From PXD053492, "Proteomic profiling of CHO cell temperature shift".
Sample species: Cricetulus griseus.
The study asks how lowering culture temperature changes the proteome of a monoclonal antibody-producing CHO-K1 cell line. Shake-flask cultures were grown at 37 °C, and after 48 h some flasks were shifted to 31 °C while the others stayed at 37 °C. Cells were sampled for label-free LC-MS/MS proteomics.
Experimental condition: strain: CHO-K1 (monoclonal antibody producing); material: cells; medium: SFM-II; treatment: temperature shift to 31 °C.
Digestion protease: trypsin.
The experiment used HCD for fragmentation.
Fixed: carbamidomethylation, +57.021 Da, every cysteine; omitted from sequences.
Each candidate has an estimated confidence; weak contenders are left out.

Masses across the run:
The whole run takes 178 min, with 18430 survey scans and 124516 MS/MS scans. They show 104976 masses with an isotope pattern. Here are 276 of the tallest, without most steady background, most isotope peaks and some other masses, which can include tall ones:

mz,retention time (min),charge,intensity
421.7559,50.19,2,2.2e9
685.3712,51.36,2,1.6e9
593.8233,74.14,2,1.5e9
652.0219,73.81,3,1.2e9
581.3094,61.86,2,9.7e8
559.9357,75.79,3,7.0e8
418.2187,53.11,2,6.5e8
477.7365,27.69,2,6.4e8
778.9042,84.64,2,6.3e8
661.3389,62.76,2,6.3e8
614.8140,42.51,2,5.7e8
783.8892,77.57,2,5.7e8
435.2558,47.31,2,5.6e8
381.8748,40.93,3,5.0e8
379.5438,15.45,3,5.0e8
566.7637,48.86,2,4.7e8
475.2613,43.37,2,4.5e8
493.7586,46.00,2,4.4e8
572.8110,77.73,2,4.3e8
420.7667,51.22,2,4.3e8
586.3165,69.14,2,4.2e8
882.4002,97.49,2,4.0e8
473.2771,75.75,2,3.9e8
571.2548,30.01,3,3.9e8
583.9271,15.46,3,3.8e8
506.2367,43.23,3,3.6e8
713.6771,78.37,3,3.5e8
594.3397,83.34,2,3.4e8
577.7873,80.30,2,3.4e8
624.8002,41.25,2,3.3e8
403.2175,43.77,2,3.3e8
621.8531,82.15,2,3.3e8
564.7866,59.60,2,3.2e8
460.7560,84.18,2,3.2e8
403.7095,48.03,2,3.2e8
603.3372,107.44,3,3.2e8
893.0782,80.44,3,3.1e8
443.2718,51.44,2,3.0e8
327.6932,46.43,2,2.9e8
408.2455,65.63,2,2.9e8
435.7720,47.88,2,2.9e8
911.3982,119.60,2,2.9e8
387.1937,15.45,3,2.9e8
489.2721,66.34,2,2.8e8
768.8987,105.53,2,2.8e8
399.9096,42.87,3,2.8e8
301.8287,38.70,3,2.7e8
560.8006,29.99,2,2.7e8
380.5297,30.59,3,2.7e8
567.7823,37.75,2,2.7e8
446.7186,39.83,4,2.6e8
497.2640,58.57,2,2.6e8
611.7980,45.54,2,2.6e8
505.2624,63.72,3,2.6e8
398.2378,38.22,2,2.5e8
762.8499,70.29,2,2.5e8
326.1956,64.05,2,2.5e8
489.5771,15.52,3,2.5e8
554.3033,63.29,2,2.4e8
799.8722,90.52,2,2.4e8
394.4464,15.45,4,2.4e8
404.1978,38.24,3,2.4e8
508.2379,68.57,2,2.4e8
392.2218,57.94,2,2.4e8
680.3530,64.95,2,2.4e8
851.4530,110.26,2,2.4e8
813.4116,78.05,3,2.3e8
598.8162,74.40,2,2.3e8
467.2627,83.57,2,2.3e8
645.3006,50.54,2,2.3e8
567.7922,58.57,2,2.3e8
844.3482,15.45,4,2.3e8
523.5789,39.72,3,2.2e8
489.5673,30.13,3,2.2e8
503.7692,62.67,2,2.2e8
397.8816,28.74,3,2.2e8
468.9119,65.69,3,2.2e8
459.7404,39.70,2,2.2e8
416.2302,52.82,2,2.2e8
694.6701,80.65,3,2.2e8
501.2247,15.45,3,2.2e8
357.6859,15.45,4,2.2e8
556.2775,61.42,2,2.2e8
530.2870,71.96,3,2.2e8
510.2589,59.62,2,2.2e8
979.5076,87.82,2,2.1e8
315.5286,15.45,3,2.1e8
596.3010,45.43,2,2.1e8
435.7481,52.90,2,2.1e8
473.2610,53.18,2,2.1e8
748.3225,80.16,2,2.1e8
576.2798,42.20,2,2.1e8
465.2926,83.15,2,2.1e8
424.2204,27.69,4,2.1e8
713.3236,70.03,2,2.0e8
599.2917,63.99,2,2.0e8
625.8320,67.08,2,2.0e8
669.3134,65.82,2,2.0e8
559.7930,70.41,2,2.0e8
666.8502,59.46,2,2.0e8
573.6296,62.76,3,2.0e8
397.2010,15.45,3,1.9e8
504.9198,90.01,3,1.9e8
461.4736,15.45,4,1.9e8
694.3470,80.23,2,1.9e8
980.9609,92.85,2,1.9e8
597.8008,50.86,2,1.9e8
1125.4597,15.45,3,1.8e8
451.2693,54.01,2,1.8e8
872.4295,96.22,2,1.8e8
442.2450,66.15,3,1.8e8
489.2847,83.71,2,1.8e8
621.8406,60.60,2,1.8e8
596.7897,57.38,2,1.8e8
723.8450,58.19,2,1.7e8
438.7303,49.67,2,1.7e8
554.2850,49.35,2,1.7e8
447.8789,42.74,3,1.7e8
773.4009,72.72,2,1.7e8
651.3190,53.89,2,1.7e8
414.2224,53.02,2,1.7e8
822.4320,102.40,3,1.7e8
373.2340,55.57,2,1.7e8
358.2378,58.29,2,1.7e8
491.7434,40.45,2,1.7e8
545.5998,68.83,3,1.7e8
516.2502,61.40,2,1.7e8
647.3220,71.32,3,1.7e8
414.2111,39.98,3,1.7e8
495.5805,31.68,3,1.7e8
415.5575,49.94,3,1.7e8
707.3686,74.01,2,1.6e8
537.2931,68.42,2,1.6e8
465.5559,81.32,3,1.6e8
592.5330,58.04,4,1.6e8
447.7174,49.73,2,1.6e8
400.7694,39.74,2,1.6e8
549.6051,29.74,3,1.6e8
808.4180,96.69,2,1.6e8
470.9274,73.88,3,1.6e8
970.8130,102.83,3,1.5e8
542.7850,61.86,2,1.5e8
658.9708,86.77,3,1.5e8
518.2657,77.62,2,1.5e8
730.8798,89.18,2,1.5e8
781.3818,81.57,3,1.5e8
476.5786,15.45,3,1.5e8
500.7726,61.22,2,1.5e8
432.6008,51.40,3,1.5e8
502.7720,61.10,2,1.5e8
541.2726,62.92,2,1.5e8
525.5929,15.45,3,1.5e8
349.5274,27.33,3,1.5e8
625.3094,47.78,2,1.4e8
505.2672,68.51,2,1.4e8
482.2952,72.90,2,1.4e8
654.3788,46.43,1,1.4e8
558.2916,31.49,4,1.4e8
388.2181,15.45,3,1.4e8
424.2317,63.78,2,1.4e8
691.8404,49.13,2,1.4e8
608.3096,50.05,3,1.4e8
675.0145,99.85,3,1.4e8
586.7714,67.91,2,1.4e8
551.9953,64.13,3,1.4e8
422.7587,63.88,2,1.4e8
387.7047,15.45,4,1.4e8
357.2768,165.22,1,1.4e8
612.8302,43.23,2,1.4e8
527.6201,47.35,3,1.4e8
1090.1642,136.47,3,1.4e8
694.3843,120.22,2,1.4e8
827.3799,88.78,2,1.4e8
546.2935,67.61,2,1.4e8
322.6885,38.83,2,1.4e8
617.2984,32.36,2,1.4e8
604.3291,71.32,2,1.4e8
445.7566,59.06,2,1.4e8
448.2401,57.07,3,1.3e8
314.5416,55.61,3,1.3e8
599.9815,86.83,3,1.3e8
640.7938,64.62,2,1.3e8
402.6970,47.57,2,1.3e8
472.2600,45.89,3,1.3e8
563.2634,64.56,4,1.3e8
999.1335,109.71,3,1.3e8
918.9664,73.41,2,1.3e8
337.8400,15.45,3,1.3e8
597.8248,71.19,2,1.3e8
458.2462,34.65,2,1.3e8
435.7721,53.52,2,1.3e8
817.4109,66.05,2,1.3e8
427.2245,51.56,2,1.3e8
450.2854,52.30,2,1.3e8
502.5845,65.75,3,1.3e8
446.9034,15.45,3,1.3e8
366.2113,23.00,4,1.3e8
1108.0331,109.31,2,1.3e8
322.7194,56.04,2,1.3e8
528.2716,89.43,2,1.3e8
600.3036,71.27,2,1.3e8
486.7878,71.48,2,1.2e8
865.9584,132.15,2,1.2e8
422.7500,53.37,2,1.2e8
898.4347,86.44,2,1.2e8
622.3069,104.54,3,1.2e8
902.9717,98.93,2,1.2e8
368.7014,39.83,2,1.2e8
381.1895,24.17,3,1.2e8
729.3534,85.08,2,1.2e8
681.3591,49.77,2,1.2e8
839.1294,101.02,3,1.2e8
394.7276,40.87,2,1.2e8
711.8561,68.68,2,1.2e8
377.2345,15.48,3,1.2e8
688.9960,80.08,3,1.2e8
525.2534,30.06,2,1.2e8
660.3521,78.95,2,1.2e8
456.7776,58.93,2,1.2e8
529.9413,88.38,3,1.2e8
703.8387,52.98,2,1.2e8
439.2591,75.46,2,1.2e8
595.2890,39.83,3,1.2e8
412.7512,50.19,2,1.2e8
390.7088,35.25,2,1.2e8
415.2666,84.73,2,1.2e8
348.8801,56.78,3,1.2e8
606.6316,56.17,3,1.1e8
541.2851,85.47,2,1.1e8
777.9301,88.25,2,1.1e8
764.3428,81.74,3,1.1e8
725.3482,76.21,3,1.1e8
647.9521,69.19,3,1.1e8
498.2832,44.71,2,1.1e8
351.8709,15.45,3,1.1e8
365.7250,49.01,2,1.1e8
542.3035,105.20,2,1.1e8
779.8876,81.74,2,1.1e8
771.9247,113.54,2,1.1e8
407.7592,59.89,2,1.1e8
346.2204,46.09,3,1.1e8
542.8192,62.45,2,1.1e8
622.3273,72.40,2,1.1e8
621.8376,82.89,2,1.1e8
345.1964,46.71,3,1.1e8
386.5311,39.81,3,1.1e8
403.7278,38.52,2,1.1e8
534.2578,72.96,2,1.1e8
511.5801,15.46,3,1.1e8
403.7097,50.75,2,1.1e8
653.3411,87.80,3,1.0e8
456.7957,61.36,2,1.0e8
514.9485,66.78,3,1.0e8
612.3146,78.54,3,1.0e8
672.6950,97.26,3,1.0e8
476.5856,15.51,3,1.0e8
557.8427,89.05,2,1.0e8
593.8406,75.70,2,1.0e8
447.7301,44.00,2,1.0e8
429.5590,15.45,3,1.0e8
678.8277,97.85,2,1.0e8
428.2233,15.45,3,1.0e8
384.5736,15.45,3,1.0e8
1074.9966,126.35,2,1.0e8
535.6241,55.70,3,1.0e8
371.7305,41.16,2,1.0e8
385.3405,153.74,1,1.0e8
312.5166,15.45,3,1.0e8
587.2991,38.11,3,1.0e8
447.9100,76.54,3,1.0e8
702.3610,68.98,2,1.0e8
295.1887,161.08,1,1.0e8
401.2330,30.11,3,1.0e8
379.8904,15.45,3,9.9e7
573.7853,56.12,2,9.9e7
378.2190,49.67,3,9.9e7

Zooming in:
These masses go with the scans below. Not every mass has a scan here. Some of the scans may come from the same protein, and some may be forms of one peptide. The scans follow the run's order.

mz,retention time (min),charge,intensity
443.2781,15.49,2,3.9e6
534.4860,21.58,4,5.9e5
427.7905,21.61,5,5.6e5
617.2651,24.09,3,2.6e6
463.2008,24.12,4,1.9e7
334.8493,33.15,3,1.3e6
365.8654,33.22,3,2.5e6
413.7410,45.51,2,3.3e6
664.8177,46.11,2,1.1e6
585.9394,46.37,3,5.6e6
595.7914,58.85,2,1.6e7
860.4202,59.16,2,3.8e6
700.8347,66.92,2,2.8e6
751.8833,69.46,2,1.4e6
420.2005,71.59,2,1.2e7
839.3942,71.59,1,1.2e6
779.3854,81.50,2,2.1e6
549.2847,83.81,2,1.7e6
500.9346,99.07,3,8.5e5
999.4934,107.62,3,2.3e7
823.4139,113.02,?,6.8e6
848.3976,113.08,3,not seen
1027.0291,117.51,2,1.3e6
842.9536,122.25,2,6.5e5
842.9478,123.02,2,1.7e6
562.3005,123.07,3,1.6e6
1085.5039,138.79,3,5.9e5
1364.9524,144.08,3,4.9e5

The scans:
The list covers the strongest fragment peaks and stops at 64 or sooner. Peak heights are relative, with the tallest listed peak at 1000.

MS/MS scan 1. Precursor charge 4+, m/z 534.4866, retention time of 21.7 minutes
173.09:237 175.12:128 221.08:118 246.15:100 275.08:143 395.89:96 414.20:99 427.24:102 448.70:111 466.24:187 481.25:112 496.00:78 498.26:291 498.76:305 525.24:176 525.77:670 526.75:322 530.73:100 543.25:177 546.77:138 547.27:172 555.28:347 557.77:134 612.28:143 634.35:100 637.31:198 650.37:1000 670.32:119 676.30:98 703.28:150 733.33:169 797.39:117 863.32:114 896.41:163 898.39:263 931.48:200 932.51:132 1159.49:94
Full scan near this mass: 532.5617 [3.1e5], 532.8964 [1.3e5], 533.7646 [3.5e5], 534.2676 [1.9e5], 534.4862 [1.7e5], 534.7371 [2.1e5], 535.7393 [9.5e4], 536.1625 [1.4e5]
Proposed peptide: EREQCCYNCGKPGHLAR - 99%
Annotated peaks: [(175.12, "y1"), (246.15, "y2"), (650.37, "y6"), (498.26, "y9++"), (555.28, "y10++"), (543.25, "b4"), (703.28, "b5"), (863.32, "b6"), (546.77, "y10-NH3++"), (525.24, "b4-H2O"), (498.76, "y9++ iso1"), (547.27, "y10-NH3++ iso1")]

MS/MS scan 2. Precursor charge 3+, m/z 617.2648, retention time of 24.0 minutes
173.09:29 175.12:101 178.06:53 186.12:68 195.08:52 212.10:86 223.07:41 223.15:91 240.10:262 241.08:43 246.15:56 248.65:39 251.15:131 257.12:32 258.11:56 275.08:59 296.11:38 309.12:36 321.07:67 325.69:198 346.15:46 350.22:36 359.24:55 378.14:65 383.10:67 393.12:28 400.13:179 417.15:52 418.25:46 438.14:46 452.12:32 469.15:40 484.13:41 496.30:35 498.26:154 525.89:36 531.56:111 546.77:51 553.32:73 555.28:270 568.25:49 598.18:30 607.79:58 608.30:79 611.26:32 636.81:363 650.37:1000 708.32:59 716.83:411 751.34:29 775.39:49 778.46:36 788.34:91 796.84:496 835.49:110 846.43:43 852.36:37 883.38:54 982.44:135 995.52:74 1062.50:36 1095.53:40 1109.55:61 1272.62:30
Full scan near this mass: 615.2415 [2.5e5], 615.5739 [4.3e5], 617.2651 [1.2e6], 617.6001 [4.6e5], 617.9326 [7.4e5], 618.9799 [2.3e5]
Against scan 1, this peptide measures about 285.14 Da lighter. Recurring here: that scan's y1, y2, y6, y9++ and y10++. Shifted by that mass: that scan's b4 to 258.11 (b2 here).
Proposed peptide: EQCCYNCGKPGHLAR - 99%
Annotated peaks: [(175.12, "y1"), (246.15, "y2"), (359.24, "y3"), (496.30, "y4"), (248.65, "y4++"), (553.32, "y5"), (650.37, "y6"), (325.69, "y6++"), (778.46, "y7"), (835.49, "y8"), (418.25, "y8++"), (995.52, "y9"), (498.26, "y9++"), (1109.55, "y10"), (555.28, "y10++"), (1272.62, "y11"), (636.81, "y11++"), (716.83, "y12++"), (796.84, "y13++"), (531.56, "y13+++"), (258.11, "b2"), (546.77, "y10-NH3++"), (708.32, "y12-NH3++"), (788.34, "y13-NH3++"), (852.36, "y14-NH3++"), (240.10, "b2-H2O"), (241.08, "b2-NH3"), (400.13, "b3-H2O"), (611.26, "prec-H2O+++"), (186.12, "internal GK"), (223.15, "internal HL-CO"), (251.15, "internal HL"), (275.08, "internal NC"), (321.07, "internal CC"), (346.15, "internal CGK"), (438.14, "internal CYN"), (484.13, "internal CCY"), (598.18, "internal CCYN")]

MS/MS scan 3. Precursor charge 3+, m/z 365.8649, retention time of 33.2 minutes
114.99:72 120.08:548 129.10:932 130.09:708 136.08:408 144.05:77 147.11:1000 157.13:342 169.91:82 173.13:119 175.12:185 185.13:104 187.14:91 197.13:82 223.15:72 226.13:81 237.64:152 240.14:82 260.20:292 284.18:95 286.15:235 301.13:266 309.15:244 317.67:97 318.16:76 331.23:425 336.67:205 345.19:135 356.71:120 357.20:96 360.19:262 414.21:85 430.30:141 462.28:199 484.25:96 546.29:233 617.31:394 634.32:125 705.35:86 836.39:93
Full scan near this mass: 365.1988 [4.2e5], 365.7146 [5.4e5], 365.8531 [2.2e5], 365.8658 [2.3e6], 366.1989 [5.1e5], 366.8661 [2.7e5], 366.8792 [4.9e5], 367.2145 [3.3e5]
Proposed peptide: KKDFDMALK - 99%
Annotated peaks: [(147.11, "y1"), (260.20, "y2"), (331.23, "y3"), (462.28, "y4"), (484.25, "y8++"), (129.10, "b2++"), (634.32, "b5"), (317.67, "b5++"), (836.39, "b7"), (130.09, "y1-NH3"), (309.15, "b5-NH3++"), (360.19, "prec-NH3+++"), (157.13, "internal AL-CO"), (185.13, "internal AL"), (120.08, "imm. F")]

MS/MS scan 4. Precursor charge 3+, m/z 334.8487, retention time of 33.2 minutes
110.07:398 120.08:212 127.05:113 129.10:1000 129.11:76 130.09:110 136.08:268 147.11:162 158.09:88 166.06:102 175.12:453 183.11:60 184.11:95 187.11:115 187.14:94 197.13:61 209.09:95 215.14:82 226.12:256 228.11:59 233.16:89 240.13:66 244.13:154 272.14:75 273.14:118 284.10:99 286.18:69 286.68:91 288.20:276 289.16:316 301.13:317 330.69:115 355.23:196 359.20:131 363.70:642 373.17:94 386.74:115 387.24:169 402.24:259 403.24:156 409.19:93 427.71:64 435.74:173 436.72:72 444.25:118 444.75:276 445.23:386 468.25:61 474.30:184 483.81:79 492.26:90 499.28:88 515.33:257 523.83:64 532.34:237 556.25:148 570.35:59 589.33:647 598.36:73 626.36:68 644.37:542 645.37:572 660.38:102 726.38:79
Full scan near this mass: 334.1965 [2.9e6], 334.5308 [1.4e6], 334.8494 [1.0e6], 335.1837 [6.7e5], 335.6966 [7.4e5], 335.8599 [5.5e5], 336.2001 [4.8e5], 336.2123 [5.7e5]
Proposed peptide: IYHDSVLR - 99%
Annotated peaks: [(175.12, "y1"), (288.20, "y2"), (474.30, "y4"), (589.33, "y5"), (726.38, "y6"), (363.70, "y6++"), (445.23, "y7++"), (158.09, "y1-NH3"), (436.72, "y7-NH3++"), (110.07, "imm. H"), (129.11, "imm. R"), (136.08, "imm. Y")]

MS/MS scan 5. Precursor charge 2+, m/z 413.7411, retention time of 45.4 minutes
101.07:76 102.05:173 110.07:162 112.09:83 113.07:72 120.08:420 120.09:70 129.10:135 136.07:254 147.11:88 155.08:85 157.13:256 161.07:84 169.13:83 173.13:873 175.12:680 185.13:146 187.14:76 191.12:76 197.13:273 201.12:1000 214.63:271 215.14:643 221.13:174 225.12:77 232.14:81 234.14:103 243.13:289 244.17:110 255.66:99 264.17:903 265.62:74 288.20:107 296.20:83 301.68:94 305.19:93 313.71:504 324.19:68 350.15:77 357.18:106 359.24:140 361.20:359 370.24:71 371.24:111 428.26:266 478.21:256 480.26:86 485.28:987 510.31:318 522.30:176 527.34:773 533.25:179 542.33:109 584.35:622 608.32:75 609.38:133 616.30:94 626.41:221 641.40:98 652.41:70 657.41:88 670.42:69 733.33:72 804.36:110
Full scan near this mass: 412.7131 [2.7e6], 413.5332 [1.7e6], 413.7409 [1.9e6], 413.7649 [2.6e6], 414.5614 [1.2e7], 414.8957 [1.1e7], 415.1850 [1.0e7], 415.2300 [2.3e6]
Proposed peptide: ELVGPVGR - 99%
Annotated peaks: [(175.12, "y1"), (232.14, "y2"), (428.26, "y4"), (214.63, "y4++"), (485.28, "y5"), (584.35, "y6"), (243.13, "b2"), (225.12, "b2-H2O"), (324.19, "b3-H2O"), (102.05, "a1"), (215.14, "a2"), (112.09, "imm. R-NH3")]

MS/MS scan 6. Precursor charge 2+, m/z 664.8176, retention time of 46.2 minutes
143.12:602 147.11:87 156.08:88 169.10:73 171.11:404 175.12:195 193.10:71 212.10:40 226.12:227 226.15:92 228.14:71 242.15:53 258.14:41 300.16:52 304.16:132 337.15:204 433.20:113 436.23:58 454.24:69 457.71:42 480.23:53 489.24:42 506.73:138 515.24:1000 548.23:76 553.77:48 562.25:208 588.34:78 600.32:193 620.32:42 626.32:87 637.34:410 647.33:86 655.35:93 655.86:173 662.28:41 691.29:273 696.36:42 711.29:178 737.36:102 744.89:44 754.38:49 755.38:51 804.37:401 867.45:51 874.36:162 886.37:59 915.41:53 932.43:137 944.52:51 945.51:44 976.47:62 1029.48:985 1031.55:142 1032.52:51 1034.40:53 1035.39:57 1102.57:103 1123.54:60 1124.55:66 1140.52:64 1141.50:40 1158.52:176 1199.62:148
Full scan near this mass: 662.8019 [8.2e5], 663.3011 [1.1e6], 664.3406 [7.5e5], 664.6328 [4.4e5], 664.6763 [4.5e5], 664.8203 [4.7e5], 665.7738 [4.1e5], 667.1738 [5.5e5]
Proposed peptide: AVEPQLEEEER - 99%
Annotated peaks: [(175.12, "y1"), (304.16, "y2"), (433.20, "y3"), (562.25, "y4"), (691.29, "y5"), (804.37, "y6"), (932.43, "y7"), (1029.48, "y8"), (515.24, "y8++"), (1158.52, "y9"), (171.11, "b2"), (300.16, "b3"), (915.41, "y7-NH3"), (457.71, "y7-H2O++"), (506.73, "y8-NH3++"), (1140.52, "y9-H2O"), (1141.50, "y9-NH3"), (143.12, "a2"), (226.12, "internal PQ"), (242.15, "internal QL")]

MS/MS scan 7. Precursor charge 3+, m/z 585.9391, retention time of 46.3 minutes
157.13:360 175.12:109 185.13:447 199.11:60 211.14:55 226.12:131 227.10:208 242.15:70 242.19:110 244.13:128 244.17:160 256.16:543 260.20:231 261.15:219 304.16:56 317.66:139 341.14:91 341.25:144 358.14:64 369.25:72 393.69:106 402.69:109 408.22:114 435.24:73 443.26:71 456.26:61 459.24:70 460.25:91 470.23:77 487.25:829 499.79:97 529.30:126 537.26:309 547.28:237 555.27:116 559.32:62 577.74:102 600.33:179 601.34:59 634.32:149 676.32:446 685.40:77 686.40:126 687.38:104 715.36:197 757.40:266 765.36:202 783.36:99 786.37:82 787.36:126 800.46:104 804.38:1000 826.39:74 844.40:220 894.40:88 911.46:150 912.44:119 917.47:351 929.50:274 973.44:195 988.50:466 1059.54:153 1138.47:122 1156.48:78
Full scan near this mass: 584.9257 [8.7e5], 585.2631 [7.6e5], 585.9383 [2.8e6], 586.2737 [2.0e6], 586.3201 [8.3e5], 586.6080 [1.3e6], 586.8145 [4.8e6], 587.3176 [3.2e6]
Proposed peptide: EAKPEPMEEDLPENK - 99%
Annotated peaks: [(261.15, "y2"), (487.25, "y4"), (244.13, "y4++"), (600.33, "y5"), (715.36, "y6"), (844.40, "y7"), (973.44, "y8"), (555.27, "b5"), (783.36, "b7"), (1156.48, "b10"), (470.23, "y4-NH3"), (826.39, "y7-H2O"), (408.22, "b4-H2O"), (537.26, "b5-H2O"), (634.32, "b6-H2O"), (317.66, "b6-H2O++"), (765.36, "b7-H2O"), (894.40, "b8-H2O"), (1138.47, "b10-H2O"), (341.14, "internal PEN"), (358.14, "internal EPM")]
Probable second peptide in the scan: LAAIQESGVER, 2+, precursor 586.81. Ions: y1 175.12, b2 185.13, b3 256.16, y2 304.16, b4 369.25, y4 460.25, y5 547.28, y6 676.32, y7 804.38, y8 917.47, y9 988.50, y10 1059.54

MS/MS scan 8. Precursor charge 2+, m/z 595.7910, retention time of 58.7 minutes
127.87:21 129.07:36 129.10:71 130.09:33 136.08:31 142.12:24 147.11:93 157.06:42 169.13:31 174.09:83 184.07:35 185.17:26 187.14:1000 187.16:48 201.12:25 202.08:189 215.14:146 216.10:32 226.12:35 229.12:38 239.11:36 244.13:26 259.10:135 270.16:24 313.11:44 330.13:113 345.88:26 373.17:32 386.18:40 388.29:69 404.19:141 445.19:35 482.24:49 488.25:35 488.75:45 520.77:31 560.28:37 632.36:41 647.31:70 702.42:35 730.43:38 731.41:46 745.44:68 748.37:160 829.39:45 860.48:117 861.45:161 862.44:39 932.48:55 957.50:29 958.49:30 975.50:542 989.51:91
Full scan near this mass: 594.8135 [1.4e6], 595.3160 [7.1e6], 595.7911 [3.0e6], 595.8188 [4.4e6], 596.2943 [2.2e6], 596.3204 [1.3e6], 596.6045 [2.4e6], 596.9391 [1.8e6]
Proposed peptide: no reliable match
Some peaks fit a peptide that may have been co-isolated: TIDDLEDKLK, 2+, precursor 595.32. Ions: y1 147.11, b2 215.14, y3 388.29, b4 445.19, y5 632.36, y6 745.44, y7 860.48, y8 975.50

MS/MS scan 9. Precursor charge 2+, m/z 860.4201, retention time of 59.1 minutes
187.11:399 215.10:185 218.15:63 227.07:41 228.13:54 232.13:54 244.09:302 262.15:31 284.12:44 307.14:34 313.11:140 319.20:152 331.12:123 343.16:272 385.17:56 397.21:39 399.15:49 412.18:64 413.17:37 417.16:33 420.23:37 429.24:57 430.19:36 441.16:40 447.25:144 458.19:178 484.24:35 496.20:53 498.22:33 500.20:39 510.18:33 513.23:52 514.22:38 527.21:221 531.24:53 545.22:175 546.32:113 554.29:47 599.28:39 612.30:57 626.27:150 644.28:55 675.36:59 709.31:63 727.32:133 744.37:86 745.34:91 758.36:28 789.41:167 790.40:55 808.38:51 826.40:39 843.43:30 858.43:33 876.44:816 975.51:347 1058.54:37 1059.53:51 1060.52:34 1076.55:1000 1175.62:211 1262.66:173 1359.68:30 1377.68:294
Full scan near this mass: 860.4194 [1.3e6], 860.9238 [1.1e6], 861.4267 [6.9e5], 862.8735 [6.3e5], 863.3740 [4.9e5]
Proposed peptide: DVQDSVTVSNEVQTAK - 99%
Annotated peaks: [(218.15, "y2"), (319.20, "y3"), (447.25, "y4"), (546.32, "y5"), (675.36, "y6"), (789.41, "y7"), (876.44, "y8"), (975.51, "y9"), (1076.55, "y10"), (1175.62, "y11"), (1262.66, "y12"), (1377.68, "y13"), (215.10, "b2"), (343.16, "b3"), (458.19, "b4"), (545.22, "b5"), (644.28, "b6"), (745.34, "b7"), (429.24, "y4-H2O"), (858.43, "y8-H2O"), (1058.54, "y10-H2O"), (1059.53, "y10-NH3"), (1359.68, "y13-H2O"), (744.37, "y14-H2O++"), (441.16, "b4-NH3"), (527.21, "b5-H2O"), (626.27, "b6-H2O"), (727.32, "b7-H2O"), (826.40, "b8-H2O"), (187.11, "a2"), (228.13, "internal VQ"), (244.09, "internal QD"), (313.11, "internal QDS-H2O"), (331.12, "internal QDS")]

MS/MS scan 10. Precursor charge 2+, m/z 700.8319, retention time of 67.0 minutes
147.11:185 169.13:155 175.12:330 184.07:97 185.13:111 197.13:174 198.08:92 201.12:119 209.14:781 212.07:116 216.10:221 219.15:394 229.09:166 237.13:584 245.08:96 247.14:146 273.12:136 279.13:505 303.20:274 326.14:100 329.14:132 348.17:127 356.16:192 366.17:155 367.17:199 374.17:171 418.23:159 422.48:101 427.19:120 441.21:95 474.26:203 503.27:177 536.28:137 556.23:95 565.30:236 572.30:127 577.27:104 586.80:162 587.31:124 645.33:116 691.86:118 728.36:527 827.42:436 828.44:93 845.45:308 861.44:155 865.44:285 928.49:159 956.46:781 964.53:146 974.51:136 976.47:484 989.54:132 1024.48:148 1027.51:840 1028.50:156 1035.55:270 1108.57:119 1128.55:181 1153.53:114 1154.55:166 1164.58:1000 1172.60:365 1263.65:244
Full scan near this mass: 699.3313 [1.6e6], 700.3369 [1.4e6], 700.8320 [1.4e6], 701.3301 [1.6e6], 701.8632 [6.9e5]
Proposed peptide: ASNTAEVYFDGVK - 99%
Annotated peaks: [(147.11, "y1"), (303.20, "y3"), (418.23, "y4"), (565.30, "y5"), (728.36, "y6"), (827.42, "y7"), (956.46, "y8"), (1027.51, "y9"), (1128.55, "y10"), (273.12, "b3"), (374.17, "b4"), (356.16, "b4-H2O"), (427.19, "b5-H2O"), (556.23, "b6-H2O")]

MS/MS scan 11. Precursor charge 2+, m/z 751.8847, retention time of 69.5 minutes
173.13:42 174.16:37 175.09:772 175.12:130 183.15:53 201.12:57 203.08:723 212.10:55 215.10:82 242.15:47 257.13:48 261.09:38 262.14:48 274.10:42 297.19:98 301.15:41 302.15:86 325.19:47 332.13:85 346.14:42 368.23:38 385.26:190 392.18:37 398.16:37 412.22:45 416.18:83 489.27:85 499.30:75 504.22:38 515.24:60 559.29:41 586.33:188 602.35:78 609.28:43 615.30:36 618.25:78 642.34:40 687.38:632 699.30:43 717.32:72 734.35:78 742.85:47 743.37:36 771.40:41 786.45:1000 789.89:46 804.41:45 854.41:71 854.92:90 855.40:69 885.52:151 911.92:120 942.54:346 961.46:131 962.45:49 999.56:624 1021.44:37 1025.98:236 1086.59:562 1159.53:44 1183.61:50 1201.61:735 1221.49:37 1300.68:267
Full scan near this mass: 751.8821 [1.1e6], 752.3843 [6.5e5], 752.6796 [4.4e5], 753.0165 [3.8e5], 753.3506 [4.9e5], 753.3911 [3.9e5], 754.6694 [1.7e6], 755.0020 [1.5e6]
Proposed peptide: AMVDSGGVVTSNPLR - 99%
Annotated peaks: [(175.12, "y1"), (385.26, "y3"), (499.30, "y4"), (586.33, "y5"), (687.38, "y6"), (786.45, "y7"), (885.52, "y8"), (942.54, "y9"), (999.56, "y10"), (1086.59, "y11"), (1201.61, "y12"), (1300.68, "y13"), (203.08, "b2"), (302.15, "b3"), (618.25, "b7"), (717.32, "b8"), (368.23, "y3-NH3"), (1183.61, "y12-H2O"), (642.34, "y13-NH3++"), (699.30, "b8-H2O"), (175.09, "a2"), (743.37, "prec-NH3++"), (173.13, "internal VT-CO"), (201.12, "internal VT"), (212.10, "internal NP"), (215.10, "internal VD"), (301.15, "internal SGGV"), (325.19, "internal NPL"), (346.14, "internal MVD"), (412.22, "internal SNPL")]

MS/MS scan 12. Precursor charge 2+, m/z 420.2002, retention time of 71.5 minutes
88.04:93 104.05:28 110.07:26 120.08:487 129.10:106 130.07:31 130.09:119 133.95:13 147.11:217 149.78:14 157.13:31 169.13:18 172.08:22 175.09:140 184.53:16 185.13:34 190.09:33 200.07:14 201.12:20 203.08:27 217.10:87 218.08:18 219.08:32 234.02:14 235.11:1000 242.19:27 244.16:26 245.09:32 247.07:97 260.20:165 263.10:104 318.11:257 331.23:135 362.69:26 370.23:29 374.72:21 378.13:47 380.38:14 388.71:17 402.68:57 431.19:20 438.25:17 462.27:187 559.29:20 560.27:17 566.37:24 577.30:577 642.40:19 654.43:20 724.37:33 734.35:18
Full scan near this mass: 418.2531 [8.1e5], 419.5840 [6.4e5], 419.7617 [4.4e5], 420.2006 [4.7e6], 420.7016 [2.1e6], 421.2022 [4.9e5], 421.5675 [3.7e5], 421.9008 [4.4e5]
Against scan 3, this peptide measures about 256.19 Da lighter. Shared peaks include scan 3's y1, y2, y3 and y4. Moved by the same mass: scan 3's b5 to 378.13 (b3 here).
Proposed peptide: DFDMALK - 99%
Annotated peaks: [(147.11, "y1"), (260.20, "y2"), (331.23, "y3"), (462.27, "y4"), (577.30, "y5"), (724.37, "y6"), (362.69, "y6++"), (263.10, "b2"), (378.13, "b3"), (129.10, "y1-H2O"), (130.09, "y1-NH3"), (242.19, "y2-H2O"), (559.29, "y5-H2O"), (560.27, "y5-NH3"), (245.09, "b2-H2O"), (88.04, "a1"), (235.11, "a2"), (157.13, "internal AL-CO"), (185.13, "internal AL"), (203.08, "internal MA"), (219.08, "internal DM-CO"), (247.07, "internal DM"), (318.11, "internal DMA"), (431.19, "internal DMAL"), (104.05, "imm. M"), (120.08, "imm. F")]

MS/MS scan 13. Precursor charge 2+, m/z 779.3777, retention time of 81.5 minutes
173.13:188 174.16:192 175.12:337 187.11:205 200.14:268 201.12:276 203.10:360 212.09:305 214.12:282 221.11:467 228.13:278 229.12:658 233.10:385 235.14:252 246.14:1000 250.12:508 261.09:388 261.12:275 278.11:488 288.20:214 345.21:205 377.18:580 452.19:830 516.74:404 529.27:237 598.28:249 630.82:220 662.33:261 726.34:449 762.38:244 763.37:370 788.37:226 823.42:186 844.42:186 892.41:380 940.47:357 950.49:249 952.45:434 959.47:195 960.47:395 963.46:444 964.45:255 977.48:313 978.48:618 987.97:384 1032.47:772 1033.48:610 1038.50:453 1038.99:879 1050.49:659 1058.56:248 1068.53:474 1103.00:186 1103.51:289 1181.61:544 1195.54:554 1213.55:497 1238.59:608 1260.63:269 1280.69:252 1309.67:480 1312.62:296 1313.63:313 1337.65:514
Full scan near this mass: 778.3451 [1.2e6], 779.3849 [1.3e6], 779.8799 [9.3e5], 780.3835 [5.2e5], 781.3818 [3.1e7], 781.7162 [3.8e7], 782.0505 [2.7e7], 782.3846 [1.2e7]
Proposed peptide: ADHQPLTEASYVNL - 99%
Annotated peaks: [(246.14, "y2"), (345.21, "y3"), (452.19, "b4"), (662.33, "b6"), (763.37, "b7"), (892.41, "b8"), (963.46, "b9"), (1050.49, "b10"), (1213.55, "b11"), (1312.62, "b12"), (228.13, "y2-H2O"), (229.12, "y2-NH3"), (1032.47, "b10-H2O"), (516.74, "b10-H2O++"), (1195.54, "b11-H2O"), (598.28, "b11-H2O++"), (377.18, "internal YVN"), (1313.63, "b12 iso1")]

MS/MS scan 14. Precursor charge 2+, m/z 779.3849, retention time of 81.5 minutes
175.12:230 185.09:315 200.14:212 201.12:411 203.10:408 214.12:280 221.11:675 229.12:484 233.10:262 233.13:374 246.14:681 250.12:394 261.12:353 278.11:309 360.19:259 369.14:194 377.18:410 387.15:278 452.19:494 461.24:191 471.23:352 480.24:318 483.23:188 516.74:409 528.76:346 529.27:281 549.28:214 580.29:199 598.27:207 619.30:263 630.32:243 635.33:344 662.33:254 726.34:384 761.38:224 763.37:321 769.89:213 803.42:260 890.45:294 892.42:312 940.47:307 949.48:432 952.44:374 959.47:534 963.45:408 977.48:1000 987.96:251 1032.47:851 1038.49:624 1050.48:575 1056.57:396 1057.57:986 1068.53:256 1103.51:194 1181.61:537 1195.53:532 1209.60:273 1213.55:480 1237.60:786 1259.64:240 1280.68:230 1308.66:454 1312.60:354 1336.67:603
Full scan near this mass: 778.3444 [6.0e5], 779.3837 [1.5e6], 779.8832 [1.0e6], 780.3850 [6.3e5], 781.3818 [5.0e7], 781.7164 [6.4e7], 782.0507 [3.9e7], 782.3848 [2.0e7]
The same precursor as scan 13 and at about the same time. Recurring here: that scan's b6, b7, b8, b9, b10, b11, b12 and y2.
Proposed peptide: ADHQPLTEASYVNL - 90%
Annotated peaks: [(246.14, "y2"), (452.19, "b4"), (662.33, "b6"), (763.37, "b7"), (892.42, "b8"), (963.45, "b9"), (1050.48, "b10"), (1213.55, "b11"), (1312.60, "b12"), (229.12, "y2-NH3"), (1032.47, "b10-H2O"), (516.74, "b10-H2O++"), (1195.53, "b11-H2O"), (598.27, "b11-H2O++"), (377.18, "internal YVN")]

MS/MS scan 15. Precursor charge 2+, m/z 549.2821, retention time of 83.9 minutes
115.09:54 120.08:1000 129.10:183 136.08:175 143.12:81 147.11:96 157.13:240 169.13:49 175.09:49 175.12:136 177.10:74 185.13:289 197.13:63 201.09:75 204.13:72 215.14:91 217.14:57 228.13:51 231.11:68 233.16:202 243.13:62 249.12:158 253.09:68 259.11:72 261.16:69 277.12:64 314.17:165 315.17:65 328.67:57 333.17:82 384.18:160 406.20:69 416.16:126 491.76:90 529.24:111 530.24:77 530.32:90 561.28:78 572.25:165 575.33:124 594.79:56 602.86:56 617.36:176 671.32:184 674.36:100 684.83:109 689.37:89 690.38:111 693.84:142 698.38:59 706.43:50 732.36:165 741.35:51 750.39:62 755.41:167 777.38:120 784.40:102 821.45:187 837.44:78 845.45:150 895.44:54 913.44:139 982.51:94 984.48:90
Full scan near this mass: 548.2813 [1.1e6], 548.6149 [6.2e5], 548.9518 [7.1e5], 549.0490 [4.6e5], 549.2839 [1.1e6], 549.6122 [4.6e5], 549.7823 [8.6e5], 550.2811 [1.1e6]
Proposed peptide: LAEIVGMHDL - 99%
Annotated peaks: [(384.18, "y3"), (572.25, "y5"), (671.32, "y6"), (784.40, "y7"), (913.44, "y8"), (984.48, "y9"), (185.13, "b2"), (314.17, "b3"), (895.44, "y8-H2O"), (157.13, "a2")]

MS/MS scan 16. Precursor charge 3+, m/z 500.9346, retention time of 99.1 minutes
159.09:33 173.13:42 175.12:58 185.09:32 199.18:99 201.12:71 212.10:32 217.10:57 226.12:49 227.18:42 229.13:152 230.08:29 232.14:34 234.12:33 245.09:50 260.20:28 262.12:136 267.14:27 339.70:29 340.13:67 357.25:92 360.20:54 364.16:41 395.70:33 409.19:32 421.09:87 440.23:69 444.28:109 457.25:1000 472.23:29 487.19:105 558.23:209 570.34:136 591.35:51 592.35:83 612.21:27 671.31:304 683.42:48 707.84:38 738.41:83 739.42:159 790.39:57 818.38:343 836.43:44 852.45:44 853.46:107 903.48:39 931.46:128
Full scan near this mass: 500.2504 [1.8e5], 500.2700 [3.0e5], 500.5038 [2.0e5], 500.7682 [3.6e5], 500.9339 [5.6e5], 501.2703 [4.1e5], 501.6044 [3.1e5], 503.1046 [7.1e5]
Proposed peptide: DSHFAIFIIPQGR - 99%
Annotated peaks: [(175.12, "y1"), (232.14, "y2"), (360.20, "y3"), (457.25, "y4"), (229.13, "y4++"), (570.34, "y5"), (683.42, "y6"), (340.13, "b3"), (487.19, "b4"), (558.23, "b5"), (671.31, "b6"), (818.38, "b7"), (931.46, "b8"), (440.23, "y4-NH3"), (199.18, "internal II-CO"), (226.12, "internal PQ"), (227.18, "internal II")]

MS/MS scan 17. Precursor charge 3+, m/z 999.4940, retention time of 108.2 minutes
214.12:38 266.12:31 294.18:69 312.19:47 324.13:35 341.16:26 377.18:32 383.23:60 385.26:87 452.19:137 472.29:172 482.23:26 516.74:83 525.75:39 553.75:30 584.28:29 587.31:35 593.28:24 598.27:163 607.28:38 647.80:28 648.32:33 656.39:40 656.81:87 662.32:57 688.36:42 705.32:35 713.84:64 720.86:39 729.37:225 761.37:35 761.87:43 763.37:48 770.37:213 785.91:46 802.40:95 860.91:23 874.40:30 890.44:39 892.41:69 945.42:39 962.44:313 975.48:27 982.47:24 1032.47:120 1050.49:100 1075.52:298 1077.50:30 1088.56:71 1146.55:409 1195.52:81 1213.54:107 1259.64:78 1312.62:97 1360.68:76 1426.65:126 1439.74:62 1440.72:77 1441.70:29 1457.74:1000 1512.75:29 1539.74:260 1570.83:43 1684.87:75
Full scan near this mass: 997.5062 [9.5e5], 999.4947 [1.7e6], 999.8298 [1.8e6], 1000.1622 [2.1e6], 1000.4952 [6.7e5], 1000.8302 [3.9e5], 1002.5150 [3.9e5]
Against scan 14, this peptide measures about 1438.70 Da heavier. The peaks in common include scan 14's b4, b6, b7, b8, b10, b11 and b12. Moved by the same mass: that scan's y2 to 1684.87 (y15 here).
Proposed peptide: ADHQPLTEASYVNLPTIALCNTDSPLR - 99%
Annotated peaks: [(385.26, "y3"), (472.29, "y4"), (587.31, "y5"), (688.36, "y6"), (802.40, "y7"), (962.44, "y8"), (1075.52, "y9"), (1146.55, "y10"), (1259.64, "y11"), (1360.68, "y12"), (1457.74, "y13"), (729.37, "y13++"), (1570.83, "y14"), (785.91, "y14++"), (1684.87, "y15"), (324.13, "b3"), (452.19, "b4"), (662.32, "b6"), (763.37, "b7"), (892.41, "b8"), (482.23, "b9++"), (1050.49, "b10"), (525.75, "b10++"), (1213.54, "b11"), (607.28, "b11++"), (1312.62, "b12"), (656.81, "b12++"), (1426.65, "b13"), (713.84, "b13++"), (1539.74, "b14"), (770.37, "b14++"), (945.42, "y8-NH3"), (1439.74, "y13-H2O"), (1440.72, "y13-NH3"), (720.86, "y13-NH3++"), (874.40, "b8-H2O"), (1032.47, "b10-H2O"), (516.74, "b10-H2O++"), (1195.52, "b11-H2O"), (598.27, "b11-H2O++"), (647.80, "b12-H2O++"), (705.32, "b13-NH3++"), (761.37, "b14-H2O++"), (761.87, "b14-NH3++"), (860.91, "b16-NH3++"), (214.12, "internal VN"), (266.12, "internal HQ"), (294.18, "internal PLT-H2O"), (312.19, "internal PLT"), (377.18, "internal YVN"), (383.23, "internal PTIA")]

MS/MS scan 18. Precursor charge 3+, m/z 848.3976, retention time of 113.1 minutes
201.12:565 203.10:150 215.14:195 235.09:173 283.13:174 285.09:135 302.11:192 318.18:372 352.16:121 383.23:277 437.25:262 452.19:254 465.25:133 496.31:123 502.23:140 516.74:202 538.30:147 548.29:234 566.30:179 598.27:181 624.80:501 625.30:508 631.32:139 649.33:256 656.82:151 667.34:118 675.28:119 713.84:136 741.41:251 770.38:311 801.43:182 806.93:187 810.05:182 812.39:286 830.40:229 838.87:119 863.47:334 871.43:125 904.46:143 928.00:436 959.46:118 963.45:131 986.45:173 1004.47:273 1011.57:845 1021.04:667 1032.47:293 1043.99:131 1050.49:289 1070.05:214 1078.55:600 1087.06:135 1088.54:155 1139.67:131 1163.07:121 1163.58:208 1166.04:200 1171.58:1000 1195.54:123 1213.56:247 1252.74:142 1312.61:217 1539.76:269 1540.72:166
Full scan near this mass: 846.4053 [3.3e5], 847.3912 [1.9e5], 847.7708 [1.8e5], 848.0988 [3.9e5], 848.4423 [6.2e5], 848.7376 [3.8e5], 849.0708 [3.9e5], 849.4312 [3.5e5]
Compared with scan 17, the neutral mass is about 453.29 Da lighter. Recurring here: that scan's b4, b10, b11, b12, b12++, b13++, b14 and b14++. Shifted by that mass: scan 17's y13 to 1004.47 (y9 here).
Proposed peptide: ADHQPLTEASYVNLPTIALCNTD - 90%
Annotated peaks: [(235.09, "y2"), (1004.47, "y9"), (452.19, "b4"), (963.45, "b9"), (1050.49, "b10"), (1213.56, "b11"), (1312.61, "b12"), (656.82, "b12++"), (713.84, "b13++"), (1539.76, "b14"), (770.38, "b14++"), (675.28, "y6-H2O"), (986.45, "y9-H2O"), (1032.47, "b10-H2O"), (516.74, "b10-H2O++"), (1195.54, "b11-H2O"), (598.27, "b11-H2O++"), (383.23, "internal PTIA"), (496.31, "internal PTIAL")]

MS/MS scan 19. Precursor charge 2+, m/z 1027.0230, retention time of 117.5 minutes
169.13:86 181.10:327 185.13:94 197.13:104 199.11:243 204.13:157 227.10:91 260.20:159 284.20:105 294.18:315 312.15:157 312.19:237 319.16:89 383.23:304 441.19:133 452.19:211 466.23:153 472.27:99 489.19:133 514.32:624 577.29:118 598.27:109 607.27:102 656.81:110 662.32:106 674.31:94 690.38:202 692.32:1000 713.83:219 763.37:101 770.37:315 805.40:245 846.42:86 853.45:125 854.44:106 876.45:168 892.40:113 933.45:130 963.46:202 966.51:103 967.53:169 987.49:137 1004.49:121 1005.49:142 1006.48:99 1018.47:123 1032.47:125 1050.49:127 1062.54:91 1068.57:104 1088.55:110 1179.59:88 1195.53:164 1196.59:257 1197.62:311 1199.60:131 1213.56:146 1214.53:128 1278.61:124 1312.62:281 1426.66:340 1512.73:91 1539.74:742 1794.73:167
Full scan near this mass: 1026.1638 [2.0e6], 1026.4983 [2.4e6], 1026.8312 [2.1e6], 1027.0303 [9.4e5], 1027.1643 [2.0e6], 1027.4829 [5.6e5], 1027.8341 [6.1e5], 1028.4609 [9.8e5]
Against scan 18, this peptide measures about 490.14 Da lighter. Recurring here: that scan's b9, b10, b11, b12, b12++, b13++, b14 and b14++. Shifted by that mass: that scan's y9 to 514.32 (y5 here).
Proposed peptide: ADHQPLTEASYVNLPTIAL - 99%
Annotated peaks: [(514.32, "y5"), (452.19, "b4"), (662.32, "b6"), (763.37, "b7"), (892.40, "b8"), (963.46, "b9"), (1050.49, "b10"), (1213.56, "b11"), (607.27, "b11++"), (1312.62, "b12"), (656.81, "b12++"), (1426.66, "b13"), (713.83, "b13++"), (1539.74, "b14"), (770.37, "b14++"), (185.13, "y2-H2O"), (1032.47, "b10-H2O"), (1195.53, "b11-H2O"), (598.27, "b11-H2O++"), (294.18, "internal PLT-H2O"), (312.19, "internal PLT"), (383.23, "internal PTIA")]

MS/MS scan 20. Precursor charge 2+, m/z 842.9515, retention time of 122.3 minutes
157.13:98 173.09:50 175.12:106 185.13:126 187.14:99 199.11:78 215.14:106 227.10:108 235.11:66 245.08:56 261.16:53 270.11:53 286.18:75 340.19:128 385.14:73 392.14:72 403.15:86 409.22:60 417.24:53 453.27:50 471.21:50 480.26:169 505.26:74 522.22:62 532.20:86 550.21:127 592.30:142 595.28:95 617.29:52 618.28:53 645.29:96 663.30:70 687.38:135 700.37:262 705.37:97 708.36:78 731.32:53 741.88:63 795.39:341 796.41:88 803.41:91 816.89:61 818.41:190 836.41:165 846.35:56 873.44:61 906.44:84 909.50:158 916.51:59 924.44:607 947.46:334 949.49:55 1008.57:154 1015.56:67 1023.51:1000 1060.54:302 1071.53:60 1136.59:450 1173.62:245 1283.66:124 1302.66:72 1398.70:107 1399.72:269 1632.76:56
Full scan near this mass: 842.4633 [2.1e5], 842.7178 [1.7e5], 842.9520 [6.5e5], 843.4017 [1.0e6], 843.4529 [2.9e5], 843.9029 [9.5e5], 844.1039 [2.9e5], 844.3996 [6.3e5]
Proposed peptide: LATPELLEMAQALER - 99%
Annotated peaks: [(175.12, "y1"), (417.24, "y3"), (687.38, "y6"), (818.41, "y7"), (947.46, "y8"), (1060.54, "y9"), (1173.62, "y10"), (1302.66, "y11"), (1399.72, "y12"), (700.37, "y12++"), (185.13, "b2"), (286.18, "b3"), (741.88, "y13-H2O++"), (157.13, "a2"), (340.19, "internal PEL"), (453.27, "internal PELL")]

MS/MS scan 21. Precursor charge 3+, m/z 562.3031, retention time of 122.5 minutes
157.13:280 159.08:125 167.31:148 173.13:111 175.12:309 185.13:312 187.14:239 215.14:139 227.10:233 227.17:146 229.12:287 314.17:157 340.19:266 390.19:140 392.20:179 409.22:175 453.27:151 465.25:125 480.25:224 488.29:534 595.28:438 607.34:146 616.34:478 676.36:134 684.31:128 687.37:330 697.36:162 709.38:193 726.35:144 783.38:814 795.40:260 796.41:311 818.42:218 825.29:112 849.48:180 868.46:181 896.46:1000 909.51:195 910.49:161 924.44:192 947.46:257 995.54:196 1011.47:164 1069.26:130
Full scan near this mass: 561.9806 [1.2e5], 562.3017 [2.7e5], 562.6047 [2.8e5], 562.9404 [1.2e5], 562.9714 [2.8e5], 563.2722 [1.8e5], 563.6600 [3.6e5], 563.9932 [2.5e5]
The same neutral mass as scan 20, at another charge and at about the same time. The peaks in common include scan 20's b2, y1, y6, y7 and y8.
Proposed peptide: LATPELLEMAQALER - 99%
Annotated peaks: [(175.12, "y1"), (488.29, "y4"), (616.34, "y5"), (687.37, "y6"), (818.42, "y7"), (947.46, "y8"), (185.13, "b2"), (607.34, "b6-H2O"), (849.48, "b8-H2O"), (157.13, "a2"), (314.17, "internal ALE"), (340.19, "internal PEL"), (453.27, "internal PELL")]

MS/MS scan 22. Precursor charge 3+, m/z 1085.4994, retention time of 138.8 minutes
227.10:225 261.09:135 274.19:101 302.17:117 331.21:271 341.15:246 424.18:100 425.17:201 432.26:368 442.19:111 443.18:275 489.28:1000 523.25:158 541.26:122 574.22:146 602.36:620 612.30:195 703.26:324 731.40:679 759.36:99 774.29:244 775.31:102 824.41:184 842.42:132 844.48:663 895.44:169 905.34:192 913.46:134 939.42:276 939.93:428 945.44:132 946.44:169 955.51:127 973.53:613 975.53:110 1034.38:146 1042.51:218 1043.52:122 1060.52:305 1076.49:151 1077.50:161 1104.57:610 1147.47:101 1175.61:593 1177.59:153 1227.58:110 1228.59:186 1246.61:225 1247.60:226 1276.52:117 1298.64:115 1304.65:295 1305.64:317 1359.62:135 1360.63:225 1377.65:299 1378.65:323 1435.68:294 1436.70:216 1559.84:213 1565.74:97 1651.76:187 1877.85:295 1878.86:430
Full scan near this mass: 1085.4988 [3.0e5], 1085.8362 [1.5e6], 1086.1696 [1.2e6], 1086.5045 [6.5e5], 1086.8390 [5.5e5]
Proposed peptide: SLTPDQTVAFWMPESEMEAMELELGTGVR - 99%
Annotated peaks: [(274.19, "y2"), (331.21, "y3"), (432.26, "y4"), (489.28, "y5"), (602.36, "y6"), (731.40, "y7"), (844.48, "y8"), (973.53, "y9"), (1104.57, "y10"), (1175.61, "y11"), (1304.65, "y12"), (1435.68, "y13"), (1651.76, "y15"), (1877.85, "y17"), (939.42, "y17++"), (302.17, "b3"), (842.42, "b8"), (913.46, "b9"), (1060.52, "b10"), (1246.61, "b11"), (1377.65, "b12"), (955.51, "y9-H2O"), (824.41, "b8-H2O"), (895.44, "b9-H2O"), (1042.51, "b10-H2O"), (1228.59, "b11-H2O"), (1359.62, "b12-H2O"), (1360.63, "b12-NH3"), (227.10, "internal PE"), (261.09, "internal EM"), (341.15, "internal PDQ"), (442.19, "internal TPDQ"), (443.18, "internal PESE"), (541.26, "internal PDQTV"), (574.22, "internal PESEM"), (612.30, "internal PDQTVA"), (703.26, "internal PESEME"), (939.93, "y17++ iso1"), (1247.60, "b11 iso1"), (1378.65, "b12 iso1"), (1878.86, "y17 iso1")]

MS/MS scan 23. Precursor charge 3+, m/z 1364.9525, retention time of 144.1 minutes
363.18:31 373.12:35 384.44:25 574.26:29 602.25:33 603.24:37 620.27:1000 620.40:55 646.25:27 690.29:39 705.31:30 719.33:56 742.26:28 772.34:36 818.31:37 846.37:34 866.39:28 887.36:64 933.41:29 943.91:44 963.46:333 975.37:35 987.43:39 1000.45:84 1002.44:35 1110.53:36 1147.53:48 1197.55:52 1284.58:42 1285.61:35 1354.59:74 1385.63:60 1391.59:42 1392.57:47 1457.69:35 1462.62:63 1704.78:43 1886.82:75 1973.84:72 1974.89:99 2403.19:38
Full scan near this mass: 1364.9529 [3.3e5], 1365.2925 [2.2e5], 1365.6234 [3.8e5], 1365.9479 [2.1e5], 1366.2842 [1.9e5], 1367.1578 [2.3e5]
Proposed peptide: VELDADEDIFEDALETISISPSDMATSSFPFVPCDTK selected as M+1 - 90%
Annotated peaks: [(363.18, "y3"), (620.27, "y5"), (719.33, "y6"), (963.46, "y8"), (1110.53, "y9"), (1197.55, "y10"), (1284.58, "y11"), (1385.63, "y12"), (1886.82, "y17"), (943.91, "y17++"), (1973.84, "y18"), (987.43, "y18++"), (772.34, "b7"), (887.36, "b8"), (1000.45, "b9"), (1147.53, "b10"), (1391.59, "b12"), (1462.62, "b13"), (1704.78, "b15"), (602.25, "y5-H2O"), (603.24, "y5-NH3"), (373.12, "internal PCD")]

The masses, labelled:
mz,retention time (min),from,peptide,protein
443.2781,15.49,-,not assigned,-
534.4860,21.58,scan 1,EREQCCYNCGKPGHLAR,Cnbp
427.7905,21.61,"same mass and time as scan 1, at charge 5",EREQCCYNCGKPGHLAR,Cnbp
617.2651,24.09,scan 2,EQCCYNCGKPGHLAR,Cnbp
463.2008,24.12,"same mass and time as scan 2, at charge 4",EQCCYNCGKPGHLAR,Cnbp
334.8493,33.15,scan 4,IYHDSVLR,Arpin (A0A8C2MW47)
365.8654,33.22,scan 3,KKDFDMALK,STIP1
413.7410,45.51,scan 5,ELVGPVGR,Acadvl
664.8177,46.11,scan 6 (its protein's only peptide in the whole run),AVEPQLEEEER,Pltp (rests on one peptide)
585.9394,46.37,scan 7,EAKPEPMEEDLPENK,STIP1
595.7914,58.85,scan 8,not assigned,-
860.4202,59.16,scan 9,DVQDSVTVSNEVQTAK,Capza1
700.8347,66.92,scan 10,ASNTAEVYFDGVK,Acadvl
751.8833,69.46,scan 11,AMVDSGGVVTSNPLR,Acadvl
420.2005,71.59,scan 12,DFDMALK,STIP1
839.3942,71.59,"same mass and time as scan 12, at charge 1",DFDMALK,STIP1
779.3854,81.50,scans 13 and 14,ADHQPLTEASYVNL,Rpsa
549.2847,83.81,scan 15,LAEIVGMHDL,Acadvl
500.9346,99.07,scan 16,DSHFAIFIIPQGR,Mettl13
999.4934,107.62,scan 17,ADHQPLTEASYVNLPTIALCNTDSPLR,Rpsa
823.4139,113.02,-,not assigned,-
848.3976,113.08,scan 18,ADHQPLTEASYVNLPTIALCNTD,Rpsa
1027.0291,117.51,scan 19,ADHQPLTEASYVNLPTIAL,Rpsa
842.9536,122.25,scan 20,LATPELLEMAQALER,Mettl13
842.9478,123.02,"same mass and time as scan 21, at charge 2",LATPELLEMAQALER,Mettl13
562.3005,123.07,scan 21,LATPELLEMAQALER,Mettl13
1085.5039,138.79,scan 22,SLTPDQTVAFWMPESEMEAMELELGTGVR,Arpin (A0A8C2MW47)
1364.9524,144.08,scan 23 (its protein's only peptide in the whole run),VELDADEDIFEDALETISISPSDMATSSFPFVPCDTK selected as M+1,Ttc39b (rests on one peptide)

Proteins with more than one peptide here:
- Scans 1 and 2: 2 peptides of CCHC-type zinc finger nucleic acid binding protein (Cnbp, A0A9J7GF54). These scans cover residues 94-110 of its 178 residues.
- Scans 3, 7 and 12: 3 peptides of Stress-induced-phosphoprotein 1 (STIP1, O54981). These scans cover residues 208-222 and 238-246 of its 543 residues.
- Scans 4 and 22: 2 peptides of Arpin (LOC100753100, A0A8C2MW47). These scans cover residues 4-11 and 131-159 of its 226 residues.
- Scans 5, 10, 11 and 15: 4 peptides of Very long-chain specific acyl-CoA dehydrogenase, mitochondrial (Acadvl, G3GYA2). These scans cover residues 101-108, 160-169, 301-313 and 637-651 of its 652 residues.
- Scans 13, 14, 17, 18 and 19: 4 peptides of Small ribosomal subunit protein uS2 (Rpsa, P38982). These scans cover residues 129-155 of its 295 residues.
- Scans 16, 20 and 21: 2 peptides of eEF1A lysine and N-terminal methyltransferase (Mettl13, G3GZJ7). These scans cover residues 297-309 and 660-674 of its 699 residues.